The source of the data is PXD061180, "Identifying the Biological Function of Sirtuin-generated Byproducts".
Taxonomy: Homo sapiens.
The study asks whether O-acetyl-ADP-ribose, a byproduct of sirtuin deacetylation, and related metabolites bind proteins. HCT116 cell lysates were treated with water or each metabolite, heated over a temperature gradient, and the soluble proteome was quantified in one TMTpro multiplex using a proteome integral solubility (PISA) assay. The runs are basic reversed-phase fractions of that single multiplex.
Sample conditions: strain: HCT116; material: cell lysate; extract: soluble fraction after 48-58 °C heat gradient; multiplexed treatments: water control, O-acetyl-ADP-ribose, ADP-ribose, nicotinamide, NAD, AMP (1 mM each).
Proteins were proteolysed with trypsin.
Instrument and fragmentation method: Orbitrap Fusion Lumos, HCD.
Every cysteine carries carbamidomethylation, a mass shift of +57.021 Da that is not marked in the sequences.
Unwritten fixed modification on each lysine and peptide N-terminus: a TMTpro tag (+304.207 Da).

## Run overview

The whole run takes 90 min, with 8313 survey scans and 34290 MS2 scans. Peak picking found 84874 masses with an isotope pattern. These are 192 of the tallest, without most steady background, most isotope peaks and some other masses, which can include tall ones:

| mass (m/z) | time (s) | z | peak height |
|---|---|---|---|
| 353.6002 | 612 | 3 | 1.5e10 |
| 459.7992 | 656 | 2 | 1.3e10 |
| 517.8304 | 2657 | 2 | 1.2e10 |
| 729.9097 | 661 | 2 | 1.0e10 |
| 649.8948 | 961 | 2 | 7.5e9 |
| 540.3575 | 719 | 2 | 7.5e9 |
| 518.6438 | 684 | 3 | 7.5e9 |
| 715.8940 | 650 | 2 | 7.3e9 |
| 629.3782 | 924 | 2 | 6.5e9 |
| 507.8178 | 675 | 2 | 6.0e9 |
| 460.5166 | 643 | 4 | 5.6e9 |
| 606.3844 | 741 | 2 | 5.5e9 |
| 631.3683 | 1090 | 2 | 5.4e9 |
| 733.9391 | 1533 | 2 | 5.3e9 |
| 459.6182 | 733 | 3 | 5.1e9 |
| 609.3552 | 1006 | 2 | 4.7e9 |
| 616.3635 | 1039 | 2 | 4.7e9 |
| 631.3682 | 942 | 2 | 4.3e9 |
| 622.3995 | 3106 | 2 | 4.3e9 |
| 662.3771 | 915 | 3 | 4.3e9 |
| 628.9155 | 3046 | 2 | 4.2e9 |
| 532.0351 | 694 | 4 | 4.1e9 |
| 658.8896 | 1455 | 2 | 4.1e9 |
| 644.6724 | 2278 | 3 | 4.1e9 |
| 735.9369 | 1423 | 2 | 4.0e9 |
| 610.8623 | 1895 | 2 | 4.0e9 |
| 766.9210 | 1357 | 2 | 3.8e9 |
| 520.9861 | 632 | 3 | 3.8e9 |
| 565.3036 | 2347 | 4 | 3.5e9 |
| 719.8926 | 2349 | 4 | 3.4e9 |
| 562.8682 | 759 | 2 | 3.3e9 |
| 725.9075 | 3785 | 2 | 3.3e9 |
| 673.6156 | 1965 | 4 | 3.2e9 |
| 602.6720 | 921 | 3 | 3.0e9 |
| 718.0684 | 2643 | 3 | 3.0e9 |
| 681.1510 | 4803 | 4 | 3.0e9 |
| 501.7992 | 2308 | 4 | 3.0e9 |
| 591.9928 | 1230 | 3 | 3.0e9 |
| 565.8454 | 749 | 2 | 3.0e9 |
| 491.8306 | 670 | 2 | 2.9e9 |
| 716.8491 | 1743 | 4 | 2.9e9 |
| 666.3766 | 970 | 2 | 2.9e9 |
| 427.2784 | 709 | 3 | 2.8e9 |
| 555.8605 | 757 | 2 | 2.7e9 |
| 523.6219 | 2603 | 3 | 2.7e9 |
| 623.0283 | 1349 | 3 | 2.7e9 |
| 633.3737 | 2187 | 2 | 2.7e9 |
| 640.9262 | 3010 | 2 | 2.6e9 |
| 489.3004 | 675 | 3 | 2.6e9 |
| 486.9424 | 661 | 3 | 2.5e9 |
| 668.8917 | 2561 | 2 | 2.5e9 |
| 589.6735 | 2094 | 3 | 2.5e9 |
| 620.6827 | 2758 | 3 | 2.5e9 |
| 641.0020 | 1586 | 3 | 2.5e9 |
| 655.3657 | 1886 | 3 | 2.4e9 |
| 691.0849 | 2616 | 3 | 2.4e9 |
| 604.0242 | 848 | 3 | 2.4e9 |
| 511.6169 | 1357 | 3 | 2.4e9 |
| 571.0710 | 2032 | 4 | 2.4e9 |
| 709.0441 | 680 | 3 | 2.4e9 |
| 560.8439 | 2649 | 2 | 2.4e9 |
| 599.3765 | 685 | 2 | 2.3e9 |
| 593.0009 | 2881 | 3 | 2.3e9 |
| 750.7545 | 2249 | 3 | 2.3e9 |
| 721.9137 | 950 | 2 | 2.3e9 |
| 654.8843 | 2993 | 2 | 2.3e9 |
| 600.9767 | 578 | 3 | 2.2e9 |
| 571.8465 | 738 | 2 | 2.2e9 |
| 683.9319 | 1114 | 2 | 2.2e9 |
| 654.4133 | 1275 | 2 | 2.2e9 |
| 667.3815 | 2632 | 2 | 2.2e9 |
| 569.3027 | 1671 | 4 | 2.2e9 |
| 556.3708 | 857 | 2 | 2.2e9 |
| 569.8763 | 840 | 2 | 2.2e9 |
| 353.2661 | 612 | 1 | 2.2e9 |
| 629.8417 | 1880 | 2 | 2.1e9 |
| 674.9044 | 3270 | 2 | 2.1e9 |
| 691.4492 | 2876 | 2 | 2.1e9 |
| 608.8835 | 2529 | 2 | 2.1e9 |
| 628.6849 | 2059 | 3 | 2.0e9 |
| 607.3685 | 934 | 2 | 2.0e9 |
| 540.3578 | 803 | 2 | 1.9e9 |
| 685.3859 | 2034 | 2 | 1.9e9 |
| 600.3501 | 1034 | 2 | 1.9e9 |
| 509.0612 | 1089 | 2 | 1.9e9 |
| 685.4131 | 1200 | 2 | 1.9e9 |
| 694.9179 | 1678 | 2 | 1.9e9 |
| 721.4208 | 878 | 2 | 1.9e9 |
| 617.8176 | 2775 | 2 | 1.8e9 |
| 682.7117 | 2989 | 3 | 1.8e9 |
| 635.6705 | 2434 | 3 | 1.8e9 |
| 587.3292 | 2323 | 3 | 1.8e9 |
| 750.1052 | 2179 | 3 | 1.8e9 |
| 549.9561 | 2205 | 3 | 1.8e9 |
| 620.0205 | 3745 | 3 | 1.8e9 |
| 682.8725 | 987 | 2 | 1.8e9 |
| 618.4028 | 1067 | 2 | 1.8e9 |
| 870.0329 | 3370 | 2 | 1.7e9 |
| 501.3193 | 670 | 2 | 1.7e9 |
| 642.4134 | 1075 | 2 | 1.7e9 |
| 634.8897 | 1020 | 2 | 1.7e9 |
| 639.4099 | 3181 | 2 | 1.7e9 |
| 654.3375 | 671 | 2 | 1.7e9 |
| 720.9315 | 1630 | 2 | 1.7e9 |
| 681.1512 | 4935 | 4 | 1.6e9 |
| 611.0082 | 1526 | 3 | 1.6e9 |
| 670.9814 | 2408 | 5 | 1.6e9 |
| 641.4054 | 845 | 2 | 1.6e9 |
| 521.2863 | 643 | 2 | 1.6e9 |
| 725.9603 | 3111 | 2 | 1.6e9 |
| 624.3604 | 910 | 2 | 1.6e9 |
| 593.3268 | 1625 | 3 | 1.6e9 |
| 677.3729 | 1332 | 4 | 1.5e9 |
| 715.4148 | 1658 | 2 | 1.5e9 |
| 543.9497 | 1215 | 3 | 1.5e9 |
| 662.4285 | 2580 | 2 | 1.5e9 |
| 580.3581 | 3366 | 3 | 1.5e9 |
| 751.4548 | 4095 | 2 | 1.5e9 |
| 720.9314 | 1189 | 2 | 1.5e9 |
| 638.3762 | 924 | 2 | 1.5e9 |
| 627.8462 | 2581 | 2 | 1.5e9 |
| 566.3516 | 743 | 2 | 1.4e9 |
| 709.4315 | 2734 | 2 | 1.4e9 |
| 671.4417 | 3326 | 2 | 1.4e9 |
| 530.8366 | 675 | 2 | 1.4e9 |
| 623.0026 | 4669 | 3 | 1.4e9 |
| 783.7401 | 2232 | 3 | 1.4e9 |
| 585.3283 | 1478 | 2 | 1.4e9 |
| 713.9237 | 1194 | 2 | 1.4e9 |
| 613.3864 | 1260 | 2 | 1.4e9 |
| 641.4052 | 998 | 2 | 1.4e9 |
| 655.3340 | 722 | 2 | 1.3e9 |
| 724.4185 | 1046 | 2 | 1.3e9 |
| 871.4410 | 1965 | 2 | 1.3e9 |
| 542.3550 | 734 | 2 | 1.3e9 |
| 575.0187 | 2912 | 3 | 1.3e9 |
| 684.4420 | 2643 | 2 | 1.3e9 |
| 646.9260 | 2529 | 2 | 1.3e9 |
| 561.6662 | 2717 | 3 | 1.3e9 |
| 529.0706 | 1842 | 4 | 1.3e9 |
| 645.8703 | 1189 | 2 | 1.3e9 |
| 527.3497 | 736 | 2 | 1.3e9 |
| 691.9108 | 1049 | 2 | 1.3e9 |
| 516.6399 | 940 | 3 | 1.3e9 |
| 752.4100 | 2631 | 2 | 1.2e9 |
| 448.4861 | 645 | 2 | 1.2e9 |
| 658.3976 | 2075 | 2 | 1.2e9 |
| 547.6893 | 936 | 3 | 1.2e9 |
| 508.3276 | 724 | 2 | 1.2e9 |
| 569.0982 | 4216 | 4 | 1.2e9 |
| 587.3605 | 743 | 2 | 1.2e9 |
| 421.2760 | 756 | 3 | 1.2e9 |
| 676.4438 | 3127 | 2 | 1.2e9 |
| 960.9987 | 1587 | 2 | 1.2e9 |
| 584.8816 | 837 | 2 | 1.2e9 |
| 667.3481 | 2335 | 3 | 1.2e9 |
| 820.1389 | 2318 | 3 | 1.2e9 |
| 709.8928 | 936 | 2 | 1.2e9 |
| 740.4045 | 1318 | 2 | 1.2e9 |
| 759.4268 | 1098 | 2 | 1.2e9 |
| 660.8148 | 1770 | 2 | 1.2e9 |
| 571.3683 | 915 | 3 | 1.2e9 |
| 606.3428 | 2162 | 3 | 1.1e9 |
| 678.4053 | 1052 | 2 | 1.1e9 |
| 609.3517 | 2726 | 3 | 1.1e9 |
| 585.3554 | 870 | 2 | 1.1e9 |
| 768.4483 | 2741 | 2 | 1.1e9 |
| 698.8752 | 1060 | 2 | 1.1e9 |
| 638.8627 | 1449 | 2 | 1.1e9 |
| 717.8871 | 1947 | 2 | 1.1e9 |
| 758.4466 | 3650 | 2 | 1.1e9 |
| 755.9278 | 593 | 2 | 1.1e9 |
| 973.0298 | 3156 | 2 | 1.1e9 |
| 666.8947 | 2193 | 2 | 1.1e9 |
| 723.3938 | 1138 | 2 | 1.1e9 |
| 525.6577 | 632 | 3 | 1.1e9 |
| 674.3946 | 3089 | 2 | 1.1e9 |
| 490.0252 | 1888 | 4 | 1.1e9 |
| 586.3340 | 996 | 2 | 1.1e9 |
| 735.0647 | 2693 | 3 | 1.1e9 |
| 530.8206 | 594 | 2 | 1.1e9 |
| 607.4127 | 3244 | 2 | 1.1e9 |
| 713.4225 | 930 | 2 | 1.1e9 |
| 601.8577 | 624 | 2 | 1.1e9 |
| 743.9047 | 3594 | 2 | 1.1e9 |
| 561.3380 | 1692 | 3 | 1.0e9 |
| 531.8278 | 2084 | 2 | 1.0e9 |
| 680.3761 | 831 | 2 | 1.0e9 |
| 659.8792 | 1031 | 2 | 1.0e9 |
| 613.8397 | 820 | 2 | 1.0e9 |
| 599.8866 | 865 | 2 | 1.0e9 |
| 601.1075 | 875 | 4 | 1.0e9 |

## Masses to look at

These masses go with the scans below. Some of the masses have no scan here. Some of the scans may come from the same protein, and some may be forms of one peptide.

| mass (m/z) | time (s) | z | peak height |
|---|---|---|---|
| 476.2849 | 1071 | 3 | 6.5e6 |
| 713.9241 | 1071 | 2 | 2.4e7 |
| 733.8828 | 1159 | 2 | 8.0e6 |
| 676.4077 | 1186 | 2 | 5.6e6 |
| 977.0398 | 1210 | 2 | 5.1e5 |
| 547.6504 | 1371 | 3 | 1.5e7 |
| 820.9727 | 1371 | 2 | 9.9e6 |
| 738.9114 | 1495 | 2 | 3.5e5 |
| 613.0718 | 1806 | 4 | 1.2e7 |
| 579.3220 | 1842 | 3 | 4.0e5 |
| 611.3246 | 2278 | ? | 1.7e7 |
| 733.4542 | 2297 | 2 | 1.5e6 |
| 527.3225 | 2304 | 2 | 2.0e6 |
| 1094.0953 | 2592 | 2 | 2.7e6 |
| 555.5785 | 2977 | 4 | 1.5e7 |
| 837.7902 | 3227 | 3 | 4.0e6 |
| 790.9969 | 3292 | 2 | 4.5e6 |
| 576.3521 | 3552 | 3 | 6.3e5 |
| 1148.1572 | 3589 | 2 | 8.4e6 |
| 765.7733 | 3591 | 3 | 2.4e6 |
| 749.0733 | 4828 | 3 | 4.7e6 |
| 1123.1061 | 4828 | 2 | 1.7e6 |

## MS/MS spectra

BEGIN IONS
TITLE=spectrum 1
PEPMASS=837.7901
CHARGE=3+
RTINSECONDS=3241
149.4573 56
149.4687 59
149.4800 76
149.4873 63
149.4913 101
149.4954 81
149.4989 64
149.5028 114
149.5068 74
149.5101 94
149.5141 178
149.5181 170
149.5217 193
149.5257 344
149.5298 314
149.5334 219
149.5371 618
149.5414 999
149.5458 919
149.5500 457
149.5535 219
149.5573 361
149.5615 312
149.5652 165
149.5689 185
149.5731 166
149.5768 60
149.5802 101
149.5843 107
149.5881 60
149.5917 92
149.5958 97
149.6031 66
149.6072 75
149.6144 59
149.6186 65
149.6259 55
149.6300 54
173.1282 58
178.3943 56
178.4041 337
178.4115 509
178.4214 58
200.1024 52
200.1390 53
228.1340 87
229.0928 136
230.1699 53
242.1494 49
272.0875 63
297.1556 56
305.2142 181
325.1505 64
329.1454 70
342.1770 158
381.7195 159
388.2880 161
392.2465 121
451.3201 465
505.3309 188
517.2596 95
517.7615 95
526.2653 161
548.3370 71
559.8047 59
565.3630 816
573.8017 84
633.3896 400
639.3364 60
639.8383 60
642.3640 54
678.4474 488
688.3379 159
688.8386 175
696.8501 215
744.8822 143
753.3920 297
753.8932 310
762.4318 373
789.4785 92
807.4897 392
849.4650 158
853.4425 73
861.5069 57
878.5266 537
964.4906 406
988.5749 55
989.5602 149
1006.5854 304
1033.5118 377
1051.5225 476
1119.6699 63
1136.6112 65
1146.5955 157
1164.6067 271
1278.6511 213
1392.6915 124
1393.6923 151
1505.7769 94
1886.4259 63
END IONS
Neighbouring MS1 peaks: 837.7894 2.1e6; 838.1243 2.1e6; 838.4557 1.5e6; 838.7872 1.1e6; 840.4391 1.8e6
Peak identities: y1 +K at 451.3201; y2 +N at 565.3630; y3 +L at 678.4474; y4 +E at 807.4897; y5 +A at 878.5266; y6 +Q at 1006.5854; y7 +L at 1119.6699; b1 +S at 392.2465; b2 +L at 505.3309; b3 +Q at 633.3896; b4 +E at 762.4318; b5 +S at 849.4650; b6 +D at 964.4906; b7 +S at 1051.5225; b8 +I at 1164.6067; b9 +N at 1278.6511; b10 +N at 1392.6915; b11 +L at 1505.7769; y2-NH3 at 548.3370; y4-H2O at 789.4785; y5-NH3 at 861.5069; y6-H2O at 988.5749; y6-NH3 at 989.5602; b7-H2O at 1033.5118; b8-H2O at 1146.5955; a8 at 1136.6112; int. QAE at 329.1454; int. INN at 342.1770; cleaved tag at 305.2142; b10 isotope at 1393.6923
ID: SLQESDSINNLQAELNK
Probability: 99%

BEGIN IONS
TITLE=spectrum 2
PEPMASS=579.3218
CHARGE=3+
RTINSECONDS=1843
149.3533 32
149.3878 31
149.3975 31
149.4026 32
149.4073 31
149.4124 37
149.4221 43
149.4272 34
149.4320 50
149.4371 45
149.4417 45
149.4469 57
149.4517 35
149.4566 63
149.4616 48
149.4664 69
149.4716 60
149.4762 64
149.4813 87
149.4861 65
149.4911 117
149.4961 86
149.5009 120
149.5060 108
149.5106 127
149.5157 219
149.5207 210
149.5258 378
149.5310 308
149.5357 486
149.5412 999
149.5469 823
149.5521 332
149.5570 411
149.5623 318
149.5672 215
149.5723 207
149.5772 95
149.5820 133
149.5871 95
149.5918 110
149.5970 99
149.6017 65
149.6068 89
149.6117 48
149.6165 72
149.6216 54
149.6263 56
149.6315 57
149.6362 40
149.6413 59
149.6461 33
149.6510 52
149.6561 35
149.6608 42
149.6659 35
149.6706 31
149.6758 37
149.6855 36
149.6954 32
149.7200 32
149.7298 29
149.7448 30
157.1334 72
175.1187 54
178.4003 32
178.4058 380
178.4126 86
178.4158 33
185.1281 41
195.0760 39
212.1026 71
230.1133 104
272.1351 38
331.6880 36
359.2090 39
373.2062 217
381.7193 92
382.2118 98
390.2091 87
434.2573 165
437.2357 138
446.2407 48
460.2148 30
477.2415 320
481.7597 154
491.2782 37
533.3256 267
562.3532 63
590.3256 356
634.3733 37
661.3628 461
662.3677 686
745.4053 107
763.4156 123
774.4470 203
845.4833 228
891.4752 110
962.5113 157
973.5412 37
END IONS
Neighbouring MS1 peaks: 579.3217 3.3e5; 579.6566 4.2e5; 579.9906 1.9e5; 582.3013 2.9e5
Peak identities: y1 +R at 175.1187; y3 +TN at 390.2091; y4 +S at 477.2415; y5 +L at 590.3256; y6 +A at 661.3628; y7 +L at 774.4470; y8 +A at 845.4833; y9 +Q at 973.5412; b1 +E at 434.2573; b2 +V at 533.3256; b3 +E at 662.3677; b4 +T at 763.4156; b5 +Q at 891.4752; b6 +A at 962.5113; y2-NH3 at 272.1351; y4-NH3 at 460.2148; b4-H2O at 745.4053; a3 at 634.3733; int. ALST at 373.2062
ID: EVETQALALSTNR
Probability: 99%

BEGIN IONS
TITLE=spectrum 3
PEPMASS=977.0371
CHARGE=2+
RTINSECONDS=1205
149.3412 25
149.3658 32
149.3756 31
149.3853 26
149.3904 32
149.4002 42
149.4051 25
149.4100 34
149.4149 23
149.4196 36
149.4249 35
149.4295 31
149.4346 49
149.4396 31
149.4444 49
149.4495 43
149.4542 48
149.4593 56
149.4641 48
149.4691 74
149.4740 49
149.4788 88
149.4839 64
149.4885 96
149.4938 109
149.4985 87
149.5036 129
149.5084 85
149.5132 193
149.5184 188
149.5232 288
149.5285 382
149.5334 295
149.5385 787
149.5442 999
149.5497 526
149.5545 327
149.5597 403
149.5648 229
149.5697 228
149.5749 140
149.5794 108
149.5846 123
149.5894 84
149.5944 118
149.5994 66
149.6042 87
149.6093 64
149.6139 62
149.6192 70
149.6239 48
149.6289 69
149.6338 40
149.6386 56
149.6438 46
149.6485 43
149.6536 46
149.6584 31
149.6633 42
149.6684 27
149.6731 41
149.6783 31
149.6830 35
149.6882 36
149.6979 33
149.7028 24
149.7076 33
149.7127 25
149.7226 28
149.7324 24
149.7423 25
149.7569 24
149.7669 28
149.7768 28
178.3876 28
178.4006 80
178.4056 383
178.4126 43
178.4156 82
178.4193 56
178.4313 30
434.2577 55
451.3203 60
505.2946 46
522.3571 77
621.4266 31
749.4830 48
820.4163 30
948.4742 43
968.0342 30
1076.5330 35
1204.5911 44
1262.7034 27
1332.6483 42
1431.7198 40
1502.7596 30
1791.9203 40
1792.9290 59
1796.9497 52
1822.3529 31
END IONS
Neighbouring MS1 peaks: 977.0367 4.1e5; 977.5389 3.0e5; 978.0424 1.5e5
Peak identities: y1 +K at 451.3203; y2 +A at 522.3571; y3 +V at 621.4266; y5 +GA at 749.4830; y9 at 1262.7034; b1 +E at 434.2577; b2 +A at 505.2946; b4 +WE at 820.4163; b5 +Q at 948.4742; b6 +Q at 1076.5330; b7 +Q at 1204.5911; b9 +GA at 1332.6483; b10 +V at 1431.7198; b11 +A at 1502.7596; p-H2O 2+ at 968.0342
ID: EAWEQQQGAVAK
Probability: 90%

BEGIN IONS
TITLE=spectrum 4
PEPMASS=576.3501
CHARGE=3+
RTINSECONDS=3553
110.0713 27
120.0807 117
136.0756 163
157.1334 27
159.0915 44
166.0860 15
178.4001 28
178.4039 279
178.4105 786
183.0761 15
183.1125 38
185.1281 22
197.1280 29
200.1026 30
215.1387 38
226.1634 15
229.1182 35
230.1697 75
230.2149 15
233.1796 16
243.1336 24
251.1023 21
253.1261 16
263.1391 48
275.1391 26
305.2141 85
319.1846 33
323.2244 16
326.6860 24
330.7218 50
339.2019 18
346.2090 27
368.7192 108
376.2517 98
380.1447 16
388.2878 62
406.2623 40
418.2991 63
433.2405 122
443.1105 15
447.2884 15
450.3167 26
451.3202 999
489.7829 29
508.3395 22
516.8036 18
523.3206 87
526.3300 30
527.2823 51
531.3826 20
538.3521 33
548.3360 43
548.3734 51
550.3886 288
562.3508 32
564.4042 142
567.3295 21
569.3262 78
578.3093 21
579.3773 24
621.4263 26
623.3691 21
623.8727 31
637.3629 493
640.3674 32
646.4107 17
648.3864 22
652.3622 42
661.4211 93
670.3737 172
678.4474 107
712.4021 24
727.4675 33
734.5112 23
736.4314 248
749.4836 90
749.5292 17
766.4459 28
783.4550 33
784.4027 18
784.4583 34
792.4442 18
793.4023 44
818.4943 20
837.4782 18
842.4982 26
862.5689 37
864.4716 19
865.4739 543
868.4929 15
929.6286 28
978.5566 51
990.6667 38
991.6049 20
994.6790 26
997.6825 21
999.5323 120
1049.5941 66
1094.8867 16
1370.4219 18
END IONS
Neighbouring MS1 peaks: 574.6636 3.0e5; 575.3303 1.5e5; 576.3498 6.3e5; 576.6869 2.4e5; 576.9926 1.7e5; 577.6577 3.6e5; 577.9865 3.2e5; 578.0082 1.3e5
Peak identities: y1 +K at 451.3202; y1 2+ at 226.1634; y2 +V at 550.3886; y3 +Q at 678.4474; y4 +A at 749.4836; y5 +L at 862.5689; y6 +E at 991.6049; b1 +A at 376.2517; b2 +F at 523.3206; b3 +N at 637.3629; b4 +V at 736.4314; b5 +E at 865.4739; b6 +L at 978.5566; b7 +A at 1049.5941; y3-NH3 at 661.4211; a5 at 837.4782; int. LA-CO at 157.1334; int. LA at 185.1281; int. AQ at 200.1026; int. EL-CO at 215.1387; int. VE at 229.1182; int. EL at 243.1336; immonium F at 120.0807; cleaved tag at 305.2141
ID: AFNVELAQVK
Probability: 99%
Likely interfering peptide: TYTLTDYLK (3+, m/z 576.00): y2 at 564.4042; b2 at 569.3262; b3 at 670.3737; y3 at 727.4675; b4 at 783.4550; y4 at 842.4982; b6 at 999.5323

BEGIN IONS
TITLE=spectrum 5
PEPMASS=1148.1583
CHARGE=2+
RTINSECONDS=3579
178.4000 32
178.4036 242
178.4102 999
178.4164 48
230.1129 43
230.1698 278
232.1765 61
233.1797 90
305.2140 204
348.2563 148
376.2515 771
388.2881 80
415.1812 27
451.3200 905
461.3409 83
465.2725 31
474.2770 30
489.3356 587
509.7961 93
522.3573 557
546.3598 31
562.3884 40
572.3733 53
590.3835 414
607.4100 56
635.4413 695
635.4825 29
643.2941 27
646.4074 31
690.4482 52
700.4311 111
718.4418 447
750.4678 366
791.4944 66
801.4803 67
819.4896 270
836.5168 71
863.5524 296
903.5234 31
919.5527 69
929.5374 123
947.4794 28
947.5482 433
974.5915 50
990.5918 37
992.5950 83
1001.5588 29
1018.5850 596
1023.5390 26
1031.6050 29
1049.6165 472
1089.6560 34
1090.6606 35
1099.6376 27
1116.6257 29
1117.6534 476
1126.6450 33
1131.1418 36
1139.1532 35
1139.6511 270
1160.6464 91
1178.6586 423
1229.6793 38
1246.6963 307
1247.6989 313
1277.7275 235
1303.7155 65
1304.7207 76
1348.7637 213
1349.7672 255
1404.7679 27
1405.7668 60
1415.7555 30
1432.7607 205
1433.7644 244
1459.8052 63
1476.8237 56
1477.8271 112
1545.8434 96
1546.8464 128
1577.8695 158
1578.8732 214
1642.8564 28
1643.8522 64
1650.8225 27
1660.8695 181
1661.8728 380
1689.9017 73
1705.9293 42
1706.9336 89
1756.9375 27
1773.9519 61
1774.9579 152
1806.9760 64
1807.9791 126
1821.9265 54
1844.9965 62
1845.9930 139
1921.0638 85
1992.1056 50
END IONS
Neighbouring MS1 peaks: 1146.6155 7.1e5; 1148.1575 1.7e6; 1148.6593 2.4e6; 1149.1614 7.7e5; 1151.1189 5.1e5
Peak identities: y1 +K at 451.3200; y2 +A at 522.3573; y3 +L at 635.4413; y4 +D at 750.4678; y5 +I at 863.5524; y6 +E at 992.5950; y7 +G at 1049.6165; y8 +E at 1178.6586; y9 +V at 1277.7275; y10 +A at 1348.7637; y11 +Q at 1476.8237; y12 +T at 1577.8695; y13 +Q at 1705.9293; y14 +T at 1806.9760; b1 +A at 376.2515; b2 +L at 489.3356; b3 +T at 590.3835; b4 +Q at 718.4418; b5 +T at 819.4896; b6 +Q at 947.5482; b7 +A at 1018.5850; b8 +V at 1117.6534; b9 +E at 1246.6963; b10 +G at 1303.7155; b11 +E at 1432.7607; b12 +I at 1545.8434; b13 +D at 1660.8695; b14 +L at 1773.9519; b15 +A at 1844.9965; y6-H2O at 974.5915; y7-H2O at 1031.6050; y8-H2O at 1160.6464; y11-NH3 at 1459.8052; b3-H2O at 572.3733; b4-H2O at 700.4311; b5-H2O at 801.4803; b6-H2O at 929.5374; b7-NH3 at 1001.5588; b8-H2O at 1099.6376; b9-NH3 at 1229.6793; b13-H2O at 1642.8564; b13-NH3 at 1643.8522; b14-NH3 at 1756.9375; a1 at 348.2563; a2 at 461.3409; a3 at 562.3884; a4 at 690.4482; a5 at 791.4944; a6 at 919.5527; a7 at 990.5918; a8 at 1089.6560; a11 at 1404.7679; p-H2O 2+ at 1139.1532; p-NH3 2+ at 1139.6511; int. TQ at 230.1129; int. VEGE at 415.1812; cleaved tag at 305.2140; a8 isotope at 1090.6606; b9 isotope at 1247.6989; b10 isotope at 1304.7207; y10 isotope at 1349.7672; b11 isotope at 1433.7644; b12 isotope at 1546.8464; y12 isotope at 1578.8732; y14 isotope at 1807.9791
ID: ALTQTQAVEGEIDLAK
Probability: 99%

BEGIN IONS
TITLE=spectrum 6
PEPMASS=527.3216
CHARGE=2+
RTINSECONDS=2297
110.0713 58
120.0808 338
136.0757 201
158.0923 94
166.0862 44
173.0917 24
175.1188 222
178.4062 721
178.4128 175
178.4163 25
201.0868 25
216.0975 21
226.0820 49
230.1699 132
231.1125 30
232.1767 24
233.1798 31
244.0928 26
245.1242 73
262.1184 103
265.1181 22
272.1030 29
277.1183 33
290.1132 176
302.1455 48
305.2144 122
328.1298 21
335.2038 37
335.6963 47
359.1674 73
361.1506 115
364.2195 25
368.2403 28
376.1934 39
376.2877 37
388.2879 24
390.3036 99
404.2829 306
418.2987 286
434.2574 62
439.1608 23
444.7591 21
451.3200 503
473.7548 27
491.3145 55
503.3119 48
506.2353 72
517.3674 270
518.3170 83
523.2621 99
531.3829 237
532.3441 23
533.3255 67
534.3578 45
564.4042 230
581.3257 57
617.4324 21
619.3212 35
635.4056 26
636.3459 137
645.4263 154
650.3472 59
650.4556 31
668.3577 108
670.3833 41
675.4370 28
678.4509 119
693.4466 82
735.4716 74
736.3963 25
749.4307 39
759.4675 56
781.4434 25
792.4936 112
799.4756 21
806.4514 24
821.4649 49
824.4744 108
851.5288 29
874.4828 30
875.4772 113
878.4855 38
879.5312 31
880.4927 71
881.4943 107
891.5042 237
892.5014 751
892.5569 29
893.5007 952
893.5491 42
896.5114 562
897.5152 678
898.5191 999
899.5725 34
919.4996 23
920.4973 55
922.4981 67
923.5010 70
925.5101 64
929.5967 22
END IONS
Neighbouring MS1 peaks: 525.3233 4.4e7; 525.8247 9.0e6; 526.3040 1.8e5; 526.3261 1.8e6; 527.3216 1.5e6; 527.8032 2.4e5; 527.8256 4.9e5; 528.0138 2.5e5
Peak identities: y1 +R at 175.1188; y4 +GGS at 376.1934; y5 +F at 523.2621; y6 +L at 636.3459; b1 +L at 418.2987; b2 +L at 531.3829; b3 +F at 678.4509; b4 +G at 735.4716; b5 +G at 792.4936; b6 +S at 879.5312; y1-NH3 at 158.0923; y2-NH3 at 245.1242; y3-NH3 at 302.1455; y4-NH3 at 359.1674; y5-NH3 at 506.2353; y6-NH3 at 619.3212; a1 at 390.3036; a3 at 650.4556; a6 at 851.5288; p-H2O 2+ at 518.3170; immonium F at 120.0808; cleaved tag at 305.2144
ID: LLFGGSR
Probability: 99%

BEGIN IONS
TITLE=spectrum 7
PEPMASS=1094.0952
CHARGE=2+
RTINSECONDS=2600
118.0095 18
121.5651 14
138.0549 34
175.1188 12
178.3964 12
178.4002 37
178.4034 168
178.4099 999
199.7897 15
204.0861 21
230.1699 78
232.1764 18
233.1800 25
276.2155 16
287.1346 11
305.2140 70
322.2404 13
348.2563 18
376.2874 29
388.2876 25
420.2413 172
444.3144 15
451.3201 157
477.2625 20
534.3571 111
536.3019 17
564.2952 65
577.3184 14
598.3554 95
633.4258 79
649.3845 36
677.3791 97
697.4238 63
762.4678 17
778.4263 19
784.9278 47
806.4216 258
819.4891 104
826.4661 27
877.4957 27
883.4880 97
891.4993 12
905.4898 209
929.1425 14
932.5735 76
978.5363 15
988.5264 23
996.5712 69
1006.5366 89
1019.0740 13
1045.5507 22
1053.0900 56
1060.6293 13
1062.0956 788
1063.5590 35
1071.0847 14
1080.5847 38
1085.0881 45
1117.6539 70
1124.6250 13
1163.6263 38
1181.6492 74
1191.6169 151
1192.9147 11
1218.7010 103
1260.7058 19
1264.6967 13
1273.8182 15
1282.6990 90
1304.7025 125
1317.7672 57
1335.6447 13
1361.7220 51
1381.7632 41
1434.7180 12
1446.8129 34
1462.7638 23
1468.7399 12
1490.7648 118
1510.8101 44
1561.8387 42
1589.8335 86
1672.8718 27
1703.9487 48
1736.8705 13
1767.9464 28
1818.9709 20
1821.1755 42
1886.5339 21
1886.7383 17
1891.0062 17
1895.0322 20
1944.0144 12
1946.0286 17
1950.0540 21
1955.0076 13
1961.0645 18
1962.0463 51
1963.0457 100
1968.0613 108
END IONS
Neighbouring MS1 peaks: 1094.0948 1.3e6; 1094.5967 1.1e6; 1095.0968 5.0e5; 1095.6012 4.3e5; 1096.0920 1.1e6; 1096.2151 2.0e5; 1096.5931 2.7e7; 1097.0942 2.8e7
Peak identities: y1 +K at 451.3201; y2 +M[Oxidation] at 598.3554; y3 +V at 697.4238; y4 +E at 826.4661; y5 +G at 883.4880; y6 +L at 996.5712; y7 +Q at 1124.6250; y8 +G at 1181.6492; y9 +T at 1282.6990; y10 +V at 1381.7632; y11 +E at 1510.8101; y14 +GSL at 1767.9464; b1 +D at 420.2413; b2 +G at 477.2625; b3 +S at 564.2952; b4 +L at 677.3791; b5 +E at 806.4216; b6 +V at 905.4898; b7 +T at 1006.5366; b8 +G at 1063.5590; b9 +Q at 1191.6169; b10 +L at 1304.7025; b11 +G at 1361.7220; b12 +E at 1490.7648; b13 +V at 1589.8335; b14 +M[Oxidation] at 1736.8705; y2-CH4SO at 534.3571; y3-CH4SO at 633.4258; y4-CH4SO at 762.4678; y5-CH4SO at 819.4891; y6-CH4SO at 932.5735; y7-CH4SO at 1060.6293; y8-CH4SO at 1117.6539; y9-CH4SO at 1218.7010; y9-H2O at 1264.6967; y10-CH4SO at 1317.7672; y11-CH4SO at 1446.8129; y14-CH4SO at 1703.9487; b7-H2O at 988.5264; b8-H2O at 1045.5507; b14-CH4SO at 1672.8718; a3 at 536.3019; a4 at 649.3845; a5 at 778.4263; a6 at 877.4957; a7 at 978.5363; a9 at 1163.6263; a12 at 1462.7638; a13 at 1561.8387; p-CH4SO 2+ at 1062.0956; p-H2O 2+ at 1085.0881; int. TGQ at 287.1346; cleaved tag at 305.2140
ID: DGSLEVTGQLGEVM[Oxidation]K
Probability: 99%

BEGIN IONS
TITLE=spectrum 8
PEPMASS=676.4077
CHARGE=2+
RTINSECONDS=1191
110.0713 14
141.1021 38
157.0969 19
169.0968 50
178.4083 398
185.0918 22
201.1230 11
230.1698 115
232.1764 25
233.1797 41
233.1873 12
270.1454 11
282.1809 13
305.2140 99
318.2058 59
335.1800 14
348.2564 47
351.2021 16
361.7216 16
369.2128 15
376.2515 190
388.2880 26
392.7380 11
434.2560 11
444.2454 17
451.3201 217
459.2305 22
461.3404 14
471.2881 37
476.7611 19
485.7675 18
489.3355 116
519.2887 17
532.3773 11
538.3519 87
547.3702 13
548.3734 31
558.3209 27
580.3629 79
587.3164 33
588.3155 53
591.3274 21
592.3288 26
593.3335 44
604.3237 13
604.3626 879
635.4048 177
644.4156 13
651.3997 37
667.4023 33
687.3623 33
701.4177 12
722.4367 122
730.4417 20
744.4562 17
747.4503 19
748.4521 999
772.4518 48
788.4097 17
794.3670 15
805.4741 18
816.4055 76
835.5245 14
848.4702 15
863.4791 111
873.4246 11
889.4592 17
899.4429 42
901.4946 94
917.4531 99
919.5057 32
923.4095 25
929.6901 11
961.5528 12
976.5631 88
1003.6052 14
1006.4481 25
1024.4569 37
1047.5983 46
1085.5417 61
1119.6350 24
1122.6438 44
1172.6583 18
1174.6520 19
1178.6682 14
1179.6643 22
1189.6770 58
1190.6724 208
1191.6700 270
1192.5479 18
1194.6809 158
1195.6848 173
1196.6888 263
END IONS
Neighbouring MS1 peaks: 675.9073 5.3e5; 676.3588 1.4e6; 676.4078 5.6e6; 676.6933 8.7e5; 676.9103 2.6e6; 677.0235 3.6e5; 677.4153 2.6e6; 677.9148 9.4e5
Peak identities: y1 +K at 451.3201; y2 +E at 580.3629; y3 +A at 651.3997; y4 +P at 748.4521; y5 +D at 863.4791; y6 +L at 976.5631; b1 +A at 376.2515; b2 +L at 489.3355; b3 +D at 604.3626; b4 +P at 701.4177; b5 +A at 772.4518; b6 +E at 901.4946; y4-H2O at 730.4417; a1 at 348.2564; a2 at 461.3404; a5 at 744.4562; p-H2O 2+ at 667.4023; int. PA-CO at 141.1021; int. PA at 169.0968; cleaved tag at 305.2140
ID: ALDPAEK
Probability: 99%

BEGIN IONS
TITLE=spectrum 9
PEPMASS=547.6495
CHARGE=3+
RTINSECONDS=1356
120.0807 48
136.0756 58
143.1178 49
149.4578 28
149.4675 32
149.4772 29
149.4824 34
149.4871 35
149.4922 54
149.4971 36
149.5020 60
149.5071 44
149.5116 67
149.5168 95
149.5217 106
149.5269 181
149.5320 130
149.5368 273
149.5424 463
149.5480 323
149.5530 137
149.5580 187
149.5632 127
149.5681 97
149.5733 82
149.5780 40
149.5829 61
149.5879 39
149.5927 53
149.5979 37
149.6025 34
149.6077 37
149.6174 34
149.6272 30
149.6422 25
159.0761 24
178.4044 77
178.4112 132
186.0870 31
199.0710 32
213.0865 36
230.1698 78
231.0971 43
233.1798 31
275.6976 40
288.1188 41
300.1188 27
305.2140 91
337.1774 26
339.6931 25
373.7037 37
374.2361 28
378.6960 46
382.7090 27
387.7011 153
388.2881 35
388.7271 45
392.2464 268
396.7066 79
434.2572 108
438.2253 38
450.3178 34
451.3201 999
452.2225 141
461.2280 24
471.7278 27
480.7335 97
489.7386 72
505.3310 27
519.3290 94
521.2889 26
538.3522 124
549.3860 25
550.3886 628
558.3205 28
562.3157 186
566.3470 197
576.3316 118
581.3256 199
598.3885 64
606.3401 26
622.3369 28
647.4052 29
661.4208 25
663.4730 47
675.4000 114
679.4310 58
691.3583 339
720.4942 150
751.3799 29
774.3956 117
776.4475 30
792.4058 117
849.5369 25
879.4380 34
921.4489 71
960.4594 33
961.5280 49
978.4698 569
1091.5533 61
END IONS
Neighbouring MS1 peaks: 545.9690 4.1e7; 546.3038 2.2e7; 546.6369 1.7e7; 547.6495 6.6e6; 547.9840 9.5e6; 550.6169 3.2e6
Peak identities: y1 +K at 451.3201; y2 +V at 550.3886; y2 2+ at 275.6976; y3 +L at 663.4730; y4 +G at 720.4942; y5 +E at 849.5369; b1 +S at 392.2464; b3 +PS at 576.3316; b4 +D at 691.3583; b5 +T at 792.4058; b6 +E at 921.4489; b7 +G at 978.4698; b8 +L at 1091.5533; b3-H2O at 558.3205; b5-H2O at 774.3956; b7-H2O at 960.4594; int. TEG at 288.1188; int. PSD at 300.1188; cleaved tag at 305.2140
ID: SPSDTEGLVK
Probability: 99%

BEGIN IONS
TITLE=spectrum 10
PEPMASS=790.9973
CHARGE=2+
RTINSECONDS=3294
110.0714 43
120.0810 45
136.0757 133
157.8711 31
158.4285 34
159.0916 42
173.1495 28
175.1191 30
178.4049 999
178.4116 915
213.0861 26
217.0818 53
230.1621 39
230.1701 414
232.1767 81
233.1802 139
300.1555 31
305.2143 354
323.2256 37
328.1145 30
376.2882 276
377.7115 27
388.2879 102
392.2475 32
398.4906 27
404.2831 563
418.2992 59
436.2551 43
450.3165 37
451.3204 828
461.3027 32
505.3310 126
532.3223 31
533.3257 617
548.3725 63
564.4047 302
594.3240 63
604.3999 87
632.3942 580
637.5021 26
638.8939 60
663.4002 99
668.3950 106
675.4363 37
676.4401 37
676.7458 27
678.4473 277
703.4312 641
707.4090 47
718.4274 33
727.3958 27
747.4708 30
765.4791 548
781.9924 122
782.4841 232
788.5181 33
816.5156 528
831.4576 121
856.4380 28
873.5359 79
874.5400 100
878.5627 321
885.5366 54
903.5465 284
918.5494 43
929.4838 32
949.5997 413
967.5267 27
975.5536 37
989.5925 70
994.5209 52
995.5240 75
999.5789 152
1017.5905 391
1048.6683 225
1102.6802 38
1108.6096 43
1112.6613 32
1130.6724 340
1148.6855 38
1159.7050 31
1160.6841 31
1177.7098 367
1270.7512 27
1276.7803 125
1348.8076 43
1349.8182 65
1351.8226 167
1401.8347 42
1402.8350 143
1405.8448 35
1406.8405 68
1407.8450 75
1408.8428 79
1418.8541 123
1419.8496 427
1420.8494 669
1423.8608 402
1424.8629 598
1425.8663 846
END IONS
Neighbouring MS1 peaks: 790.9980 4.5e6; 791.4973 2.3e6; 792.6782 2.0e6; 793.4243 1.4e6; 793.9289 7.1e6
Peak identities: y1 +K at 451.3204; y2 +I at 564.4047; y3 +N at 678.4473; y4 +S at 765.4791; y5 +L at 878.5627; y6 +A at 949.5997; y7 +V at 1048.6683; y8 +E at 1177.7098; b1 +V at 404.2831; b2 +E at 533.3257; b3 +V at 632.3942; b4 +A at 703.4312; b5 +L at 816.5156; b6 +S at 903.5465; b7 +N at 1017.5905; b8 +I at 1130.6724; y4-H2O at 747.4708; y8-H2O at 1159.7050; y8-NH3 at 1160.6841; b6-H2O at 885.5366; b7-H2O at 999.5789; b8-H2O at 1112.6613; a1 at 376.2882; a2 at 505.3310; a3 at 604.3999; a4 at 675.4363; a5 at 788.5181; a7 at 989.5925; a8 at 1102.6802; p-H2O 2+ at 781.9924; p-NH3 2+ at 782.4841; int. EVA at 300.1555; cleaved tag at 305.2143
ID: VEVALSNIK
Probability: 99%

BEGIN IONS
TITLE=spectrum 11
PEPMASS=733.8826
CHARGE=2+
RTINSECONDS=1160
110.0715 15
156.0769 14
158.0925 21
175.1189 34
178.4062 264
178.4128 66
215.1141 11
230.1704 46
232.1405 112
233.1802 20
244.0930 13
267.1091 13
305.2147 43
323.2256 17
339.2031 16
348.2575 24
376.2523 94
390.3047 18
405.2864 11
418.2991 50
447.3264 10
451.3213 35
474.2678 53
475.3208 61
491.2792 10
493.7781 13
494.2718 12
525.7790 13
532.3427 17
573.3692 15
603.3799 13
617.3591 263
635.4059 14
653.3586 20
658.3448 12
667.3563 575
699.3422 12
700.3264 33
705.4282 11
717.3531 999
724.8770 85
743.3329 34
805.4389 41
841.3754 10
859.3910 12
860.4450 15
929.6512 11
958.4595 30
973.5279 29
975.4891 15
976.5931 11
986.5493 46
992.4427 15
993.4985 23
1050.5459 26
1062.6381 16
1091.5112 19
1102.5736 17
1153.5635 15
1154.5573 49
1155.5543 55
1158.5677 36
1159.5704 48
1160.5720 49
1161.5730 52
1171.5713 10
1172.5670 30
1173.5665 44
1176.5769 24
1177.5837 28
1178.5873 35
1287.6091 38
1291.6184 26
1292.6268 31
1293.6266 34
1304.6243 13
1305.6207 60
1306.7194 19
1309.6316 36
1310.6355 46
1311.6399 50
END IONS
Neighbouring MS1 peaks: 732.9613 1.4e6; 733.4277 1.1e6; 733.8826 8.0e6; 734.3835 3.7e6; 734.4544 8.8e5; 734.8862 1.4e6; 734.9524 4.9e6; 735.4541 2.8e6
Peak identities: y1 +R at 175.1189; y2 +G at 232.1405; y4 +LE at 474.2678; y6 +NE at 717.3531; y8 +GW[Dioxidation] at 992.4427; y9 +V at 1091.5112; b1 +A at 376.2523; b2 +V at 475.3208; b3 +G at 532.3427; b6 +W[Dioxidation]NE at 993.4985; y1-NH3 at 158.0925; y2-NH3 at 215.1141; y6-H2O at 699.3422; y6-NH3 at 700.3264; b6-H2O at 975.4891; a1 at 348.2575; a2 at 447.3264; p-H2O 2+ at 724.8770; cleaved tag at 305.2147
ID: AVGW[Dioxidation]NELEGR
Probability: 90%

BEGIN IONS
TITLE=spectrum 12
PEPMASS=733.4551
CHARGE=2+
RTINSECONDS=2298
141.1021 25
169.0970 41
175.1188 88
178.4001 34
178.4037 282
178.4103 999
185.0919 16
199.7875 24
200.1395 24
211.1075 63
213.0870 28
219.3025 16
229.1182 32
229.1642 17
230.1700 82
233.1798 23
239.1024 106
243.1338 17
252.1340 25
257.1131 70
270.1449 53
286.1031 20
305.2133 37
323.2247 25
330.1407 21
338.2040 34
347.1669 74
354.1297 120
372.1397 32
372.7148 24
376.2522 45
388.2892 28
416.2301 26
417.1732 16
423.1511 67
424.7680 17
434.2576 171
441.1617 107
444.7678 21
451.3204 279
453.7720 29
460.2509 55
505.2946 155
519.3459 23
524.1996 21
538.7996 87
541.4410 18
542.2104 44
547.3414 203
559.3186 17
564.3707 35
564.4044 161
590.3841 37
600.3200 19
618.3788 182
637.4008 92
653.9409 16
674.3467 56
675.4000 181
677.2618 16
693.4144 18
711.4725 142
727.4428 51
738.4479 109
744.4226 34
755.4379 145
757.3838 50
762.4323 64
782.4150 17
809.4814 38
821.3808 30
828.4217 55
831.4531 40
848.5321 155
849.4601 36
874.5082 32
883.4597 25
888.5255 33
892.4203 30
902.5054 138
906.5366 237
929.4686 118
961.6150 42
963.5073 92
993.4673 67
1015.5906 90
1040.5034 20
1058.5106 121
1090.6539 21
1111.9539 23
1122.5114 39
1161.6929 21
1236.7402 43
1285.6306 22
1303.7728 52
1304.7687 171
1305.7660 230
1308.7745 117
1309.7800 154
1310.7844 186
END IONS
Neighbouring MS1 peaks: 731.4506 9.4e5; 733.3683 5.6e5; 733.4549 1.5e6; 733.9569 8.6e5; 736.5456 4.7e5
Peak identities: y1 +K at 451.3204; y2 +L at 564.4044; y3 +F at 711.4725; y4 +H at 848.5321; y4 2+ at 424.7680; y5 +I at 961.6150; y6 +E at 1090.6539; b1 +A at 376.2522; b2 +E at 505.2946; b3 +I at 618.3788; b4 +H at 755.4379; b5 +F at 902.5054; b6 +L at 1015.5906; a3 at 590.3841; a4 at 727.4428; a5 at 874.5082; cleaved tag at 305.2133
ID: AEIHFLK
Probability: 99%

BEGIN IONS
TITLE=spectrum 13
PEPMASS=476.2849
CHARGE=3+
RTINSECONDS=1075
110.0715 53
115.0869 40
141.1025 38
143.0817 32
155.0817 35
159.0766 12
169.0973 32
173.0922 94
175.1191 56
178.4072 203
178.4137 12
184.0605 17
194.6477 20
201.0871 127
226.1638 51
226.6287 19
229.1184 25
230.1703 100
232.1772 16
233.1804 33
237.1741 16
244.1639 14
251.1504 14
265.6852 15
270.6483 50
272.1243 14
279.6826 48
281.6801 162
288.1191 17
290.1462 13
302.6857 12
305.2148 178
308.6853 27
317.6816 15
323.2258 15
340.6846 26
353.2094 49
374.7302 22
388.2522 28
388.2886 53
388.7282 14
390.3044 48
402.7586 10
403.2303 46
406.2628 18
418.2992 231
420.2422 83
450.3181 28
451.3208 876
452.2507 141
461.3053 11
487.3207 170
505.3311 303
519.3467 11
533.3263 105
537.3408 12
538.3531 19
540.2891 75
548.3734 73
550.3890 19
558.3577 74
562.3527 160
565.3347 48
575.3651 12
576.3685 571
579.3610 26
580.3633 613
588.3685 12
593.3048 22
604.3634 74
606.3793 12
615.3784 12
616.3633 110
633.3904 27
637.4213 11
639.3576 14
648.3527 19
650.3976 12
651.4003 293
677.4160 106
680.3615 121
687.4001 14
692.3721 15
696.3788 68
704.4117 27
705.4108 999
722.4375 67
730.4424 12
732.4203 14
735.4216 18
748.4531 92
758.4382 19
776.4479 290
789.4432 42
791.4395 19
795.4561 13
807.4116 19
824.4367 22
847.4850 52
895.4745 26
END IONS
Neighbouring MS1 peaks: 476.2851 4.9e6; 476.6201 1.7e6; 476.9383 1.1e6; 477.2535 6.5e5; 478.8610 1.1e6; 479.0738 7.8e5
Peak identities: y1 +K at 451.3208; y1 2+ at 226.1638; y2 +E at 580.3633; y3 +A at 651.4003; y4 +A at 722.4375; b1 +L at 418.2992; b2 +S at 505.3311; b3 +A at 576.3685; b4 +E at 705.4108; b5 +A at 776.4479; b6 +A at 847.4850; y2-H2O at 562.3527; y2-H2O 2+ at 281.6801; y3-H2O at 633.3904; y4-NH3 2+ at 353.2094; b2-H2O at 487.3207; b3-H2O at 558.3577; b4-H2O at 687.4001; b5-H2O at 758.4382; a1 at 390.3044; a3 at 548.3734; a4 at 677.4160; a5 at 748.4531; int. AA-CO at 115.0869; int. AA at 143.0817; int. SA at 159.0766; int. AE-CO at 173.0922; int. AE at 201.0871; int. AEA at 272.1243; int. SAE at 288.1191; cleaved tag at 305.2148
ID: LSAEAAEK
Probability: 99%

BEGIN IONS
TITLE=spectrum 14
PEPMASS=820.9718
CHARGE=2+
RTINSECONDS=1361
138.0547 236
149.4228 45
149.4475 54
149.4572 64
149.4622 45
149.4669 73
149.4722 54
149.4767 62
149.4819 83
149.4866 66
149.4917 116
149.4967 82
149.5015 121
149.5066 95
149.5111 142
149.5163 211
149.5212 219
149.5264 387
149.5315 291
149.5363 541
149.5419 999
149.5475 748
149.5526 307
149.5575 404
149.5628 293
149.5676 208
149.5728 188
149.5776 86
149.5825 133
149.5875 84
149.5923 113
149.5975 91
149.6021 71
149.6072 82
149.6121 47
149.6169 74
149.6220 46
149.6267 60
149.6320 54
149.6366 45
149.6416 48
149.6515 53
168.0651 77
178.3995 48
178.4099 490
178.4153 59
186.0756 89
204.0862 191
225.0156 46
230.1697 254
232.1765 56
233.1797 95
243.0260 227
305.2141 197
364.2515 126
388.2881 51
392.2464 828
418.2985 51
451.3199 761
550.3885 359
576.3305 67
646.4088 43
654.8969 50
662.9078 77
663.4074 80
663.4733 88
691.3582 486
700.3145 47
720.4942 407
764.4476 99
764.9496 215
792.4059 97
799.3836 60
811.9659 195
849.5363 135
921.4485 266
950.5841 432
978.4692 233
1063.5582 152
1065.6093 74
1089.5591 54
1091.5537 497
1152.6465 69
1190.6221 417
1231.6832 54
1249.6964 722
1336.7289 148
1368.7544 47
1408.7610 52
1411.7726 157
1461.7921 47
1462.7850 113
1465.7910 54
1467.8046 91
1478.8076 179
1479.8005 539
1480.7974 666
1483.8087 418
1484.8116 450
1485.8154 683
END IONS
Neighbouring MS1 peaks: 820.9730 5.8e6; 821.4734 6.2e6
The same neutral mass as scan 9, at another charge and at about the same time. The peaks in common include scan 9's b6, b7, b8, y1, y2, y3, y4 and y5.
Peak identities: y1 +K at 451.3199; y2 +V at 550.3885; y3 +L at 663.4733; y4 +G at 720.4942; y5 +E at 849.5363; y6 +T at 950.5841; y7 +D at 1065.6093; y8 +S at 1152.6465; y9 +P at 1249.6964; b1 +S at 392.2464; b3 +PS at 576.3305; b4 +D at 691.3582; b5 +T at 792.4059; b6 +E at 921.4485; b7 +G at 978.4692; b8 +L at 1091.5537; b9 +V at 1190.6221; y9-H2O at 1231.6832; a1 at 364.2515; a8 at 1063.5582; p-H2O 2+ at 811.9659; cleaved tag at 305.2141
ID: SPSDTEGLVK
Probability: 99%

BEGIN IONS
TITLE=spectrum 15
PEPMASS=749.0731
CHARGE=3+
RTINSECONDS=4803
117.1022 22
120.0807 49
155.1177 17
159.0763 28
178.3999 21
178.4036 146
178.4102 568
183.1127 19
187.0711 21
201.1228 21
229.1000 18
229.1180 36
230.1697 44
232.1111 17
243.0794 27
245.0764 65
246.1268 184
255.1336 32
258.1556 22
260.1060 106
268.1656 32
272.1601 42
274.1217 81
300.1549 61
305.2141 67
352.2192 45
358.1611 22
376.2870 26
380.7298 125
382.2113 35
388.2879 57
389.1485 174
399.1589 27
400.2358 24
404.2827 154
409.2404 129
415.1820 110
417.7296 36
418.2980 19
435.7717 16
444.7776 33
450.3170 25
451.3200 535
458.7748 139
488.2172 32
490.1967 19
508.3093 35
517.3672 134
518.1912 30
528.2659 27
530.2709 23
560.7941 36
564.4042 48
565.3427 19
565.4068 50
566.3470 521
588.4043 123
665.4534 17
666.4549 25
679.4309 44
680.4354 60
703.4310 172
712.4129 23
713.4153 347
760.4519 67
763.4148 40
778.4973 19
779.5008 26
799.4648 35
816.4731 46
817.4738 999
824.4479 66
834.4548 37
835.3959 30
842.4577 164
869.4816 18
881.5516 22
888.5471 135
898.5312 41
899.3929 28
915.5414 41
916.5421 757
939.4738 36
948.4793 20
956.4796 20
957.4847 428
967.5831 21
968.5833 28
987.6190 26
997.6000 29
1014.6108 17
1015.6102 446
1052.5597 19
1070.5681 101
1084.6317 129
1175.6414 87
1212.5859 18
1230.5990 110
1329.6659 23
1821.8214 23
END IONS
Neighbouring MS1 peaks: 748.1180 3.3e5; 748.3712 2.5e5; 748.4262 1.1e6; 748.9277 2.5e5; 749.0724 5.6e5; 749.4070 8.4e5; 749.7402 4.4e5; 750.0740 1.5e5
Peak identities: y1 +K at 451.3200; y2 +D at 566.3470; y3 +F at 713.4153; y4 +E at 842.4577; y5 +D at 957.4847; y6 +I at 1070.5681; y7 +C at 1230.5990; y8 +V at 1329.6659; b1 +V at 404.2827; b2 +L at 517.3672; b3 +A at 588.4043; b4 +D at 703.4310; b5 +G at 760.4519; b6 +G at 817.4738; b7 +V at 916.5421; b8 +V at 1015.6102; b9 +C at 1175.6414; y4-H2O at 824.4479; y5-H2O at 939.4738; y6-H2O at 1052.5597; y7-H2O at 1212.5859; b6-H2O at 799.4648; b7-H2O at 898.5312; b8-H2O at 997.6000; a1 at 376.2870; a7 at 888.5471; a8 at 987.6190; int. AD-CO at 159.0763; int. AD at 187.0711; int. ID-CO at 201.1228; int. ID at 229.1180; int. VC-CO at 232.1111; int. DE at 245.0764; int. CI-CO at 246.1268; int. VC at 260.1060; int. CI at 274.1217; int. LAD at 300.1549; int. IDE at 358.1611; int. CID at 389.1485; int. VCID at 488.2172; int. CIDE at 518.1912; immonium F at 120.0807; cleaved tag at 305.2141
ID: VLADGGVVCIDEFDK
Probability: 99%

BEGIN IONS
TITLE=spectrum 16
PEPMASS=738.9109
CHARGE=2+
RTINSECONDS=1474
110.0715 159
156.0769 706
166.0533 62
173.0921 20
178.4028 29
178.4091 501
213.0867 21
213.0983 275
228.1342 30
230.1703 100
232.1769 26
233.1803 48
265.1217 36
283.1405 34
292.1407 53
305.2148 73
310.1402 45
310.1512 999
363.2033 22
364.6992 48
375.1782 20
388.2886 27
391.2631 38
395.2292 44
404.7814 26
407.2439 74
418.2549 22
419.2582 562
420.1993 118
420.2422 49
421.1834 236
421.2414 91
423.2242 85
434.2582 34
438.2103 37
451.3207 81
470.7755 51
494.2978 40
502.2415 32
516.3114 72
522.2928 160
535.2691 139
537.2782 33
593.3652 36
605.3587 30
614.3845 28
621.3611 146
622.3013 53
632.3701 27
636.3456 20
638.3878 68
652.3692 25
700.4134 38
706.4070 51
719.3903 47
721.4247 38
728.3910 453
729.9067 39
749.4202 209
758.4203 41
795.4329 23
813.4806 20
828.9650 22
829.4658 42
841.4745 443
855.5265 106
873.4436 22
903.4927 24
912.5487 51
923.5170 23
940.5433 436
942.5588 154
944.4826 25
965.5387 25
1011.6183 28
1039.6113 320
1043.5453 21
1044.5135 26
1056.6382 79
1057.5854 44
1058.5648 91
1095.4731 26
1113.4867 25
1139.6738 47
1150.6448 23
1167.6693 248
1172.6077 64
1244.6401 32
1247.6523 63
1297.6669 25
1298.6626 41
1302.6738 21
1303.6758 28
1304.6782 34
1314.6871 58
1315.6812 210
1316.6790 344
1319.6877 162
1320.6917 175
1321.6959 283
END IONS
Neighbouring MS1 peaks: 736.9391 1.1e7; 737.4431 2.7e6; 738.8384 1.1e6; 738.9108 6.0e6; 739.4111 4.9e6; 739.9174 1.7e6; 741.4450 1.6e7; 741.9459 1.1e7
Peak identities: y1 +H at 156.0769; y2 +G at 213.0983; y3 +P at 310.1512; y4 +Q at 438.2103; y5 +V at 537.2782; y6 +V at 636.3456; y10 at 1058.5648; b1 +N at 419.2582; b2 +P at 516.3114; b4 +PD at 728.3910; b5 +I at 841.4745; b6 +V at 940.5433; b7 +V at 1039.6113; b8 +Q at 1167.6693; y3-H2O at 292.1407; y4-H2O at 420.1993; y4-NH3 at 421.1834; y9-NH3 at 944.4826; b6-NH3 at 923.5170; b8-NH3 at 1150.6448; a1 at 391.2631; a5 at 813.4806; a6 at 912.5487; a7 at 1011.6183; a8 at 1139.6738; p-H2O 2+ at 729.9067; int. PD at 213.0867; int. VQ at 228.1342; int. QPG at 283.1405; int. PPD at 310.1402; int. PPDI at 423.2242; int. PPDIV at 522.2928; int. PPDIVV at 621.3611; int. PDIVVQ at 652.3692; immonium H at 110.0715; cleaved tag at 305.2148
ID: NPPDIVVQPGH
Probability: 99%

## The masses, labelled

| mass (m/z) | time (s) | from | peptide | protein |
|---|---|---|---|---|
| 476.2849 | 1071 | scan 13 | LSAEAAEK | MCM5 |
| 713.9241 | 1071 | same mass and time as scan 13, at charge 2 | LSAEAAEK | MCM5 |
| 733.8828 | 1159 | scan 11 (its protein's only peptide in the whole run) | AVGW[Dioxidation]NELEGR | PCBD1 (rests on one peptide) |
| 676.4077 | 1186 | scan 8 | ALDPAEK | ITGA7 (or a close relative) |
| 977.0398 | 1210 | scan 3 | EAWEQQQGAVAK | NOP9 |
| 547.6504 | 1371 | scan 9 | SPSDTEGLVK | MPZL1 |
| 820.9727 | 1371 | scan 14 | SPSDTEGLVK | MPZL1 |
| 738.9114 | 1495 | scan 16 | NPPDIVVQPGH | MPZL1 |
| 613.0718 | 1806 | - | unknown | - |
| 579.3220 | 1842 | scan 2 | EVETQALALSTNR | NOP9 |
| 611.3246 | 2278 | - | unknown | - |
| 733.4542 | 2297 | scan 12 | AEIHFLK | ITGA7 |
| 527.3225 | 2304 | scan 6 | LLFGGSR | MCM5 |
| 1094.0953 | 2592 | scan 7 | DGSLEVTGQLGEVM[Oxidation]K | LONP1 |
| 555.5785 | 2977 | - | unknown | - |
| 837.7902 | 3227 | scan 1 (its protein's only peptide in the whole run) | SLQESDSINNLQAELNK | CDK5RAP2 (rests on one peptide) |
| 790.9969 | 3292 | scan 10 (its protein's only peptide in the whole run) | VEVALSNIK | CHUK (rests on one peptide) |
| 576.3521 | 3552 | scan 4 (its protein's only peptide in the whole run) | AFNVELAQVK | NDUFAF6 (rests on one peptide) |
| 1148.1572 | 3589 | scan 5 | ALTQTQAVEGEIDLAK | MCM5 |
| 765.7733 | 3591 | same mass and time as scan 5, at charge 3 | ALTQTQAVEGEIDLAK | MCM5 |
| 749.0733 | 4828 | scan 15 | VLADGGVVCIDEFDK | MCM5 |
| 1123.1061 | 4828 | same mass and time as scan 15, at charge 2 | VLADGGVVCIDEFDK | MCM5 |

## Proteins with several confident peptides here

- Scans 2 and 3: 2 peptides of Nucleolar protein 9 (NOP9, Q86U38). These scans cover residues 92-104 and 614-625 of its 636 residues.
- Scans 5, 6, 13 and 15: 4 peptides of DNA replication licensing factor MCM5 (MCM5, P33992). These scans cover residues 356-362, 435-449, 543-558 and 574-581 of its 734 residues.
- Scans 8 and 12: 2 peptides of Integrin alpha-7 (ITGA7, Q13683). These scans cover residues 672-678 and 772-778 of its 1181 residues. 1 of the peptides could also come from a close relative.
- Scans 9, 14 and 16: 2 peptides of Myelin protein zero-like protein 1 (MPZL1, O95297). These scans cover residues 139-149 and 219-228 of its 269 residues.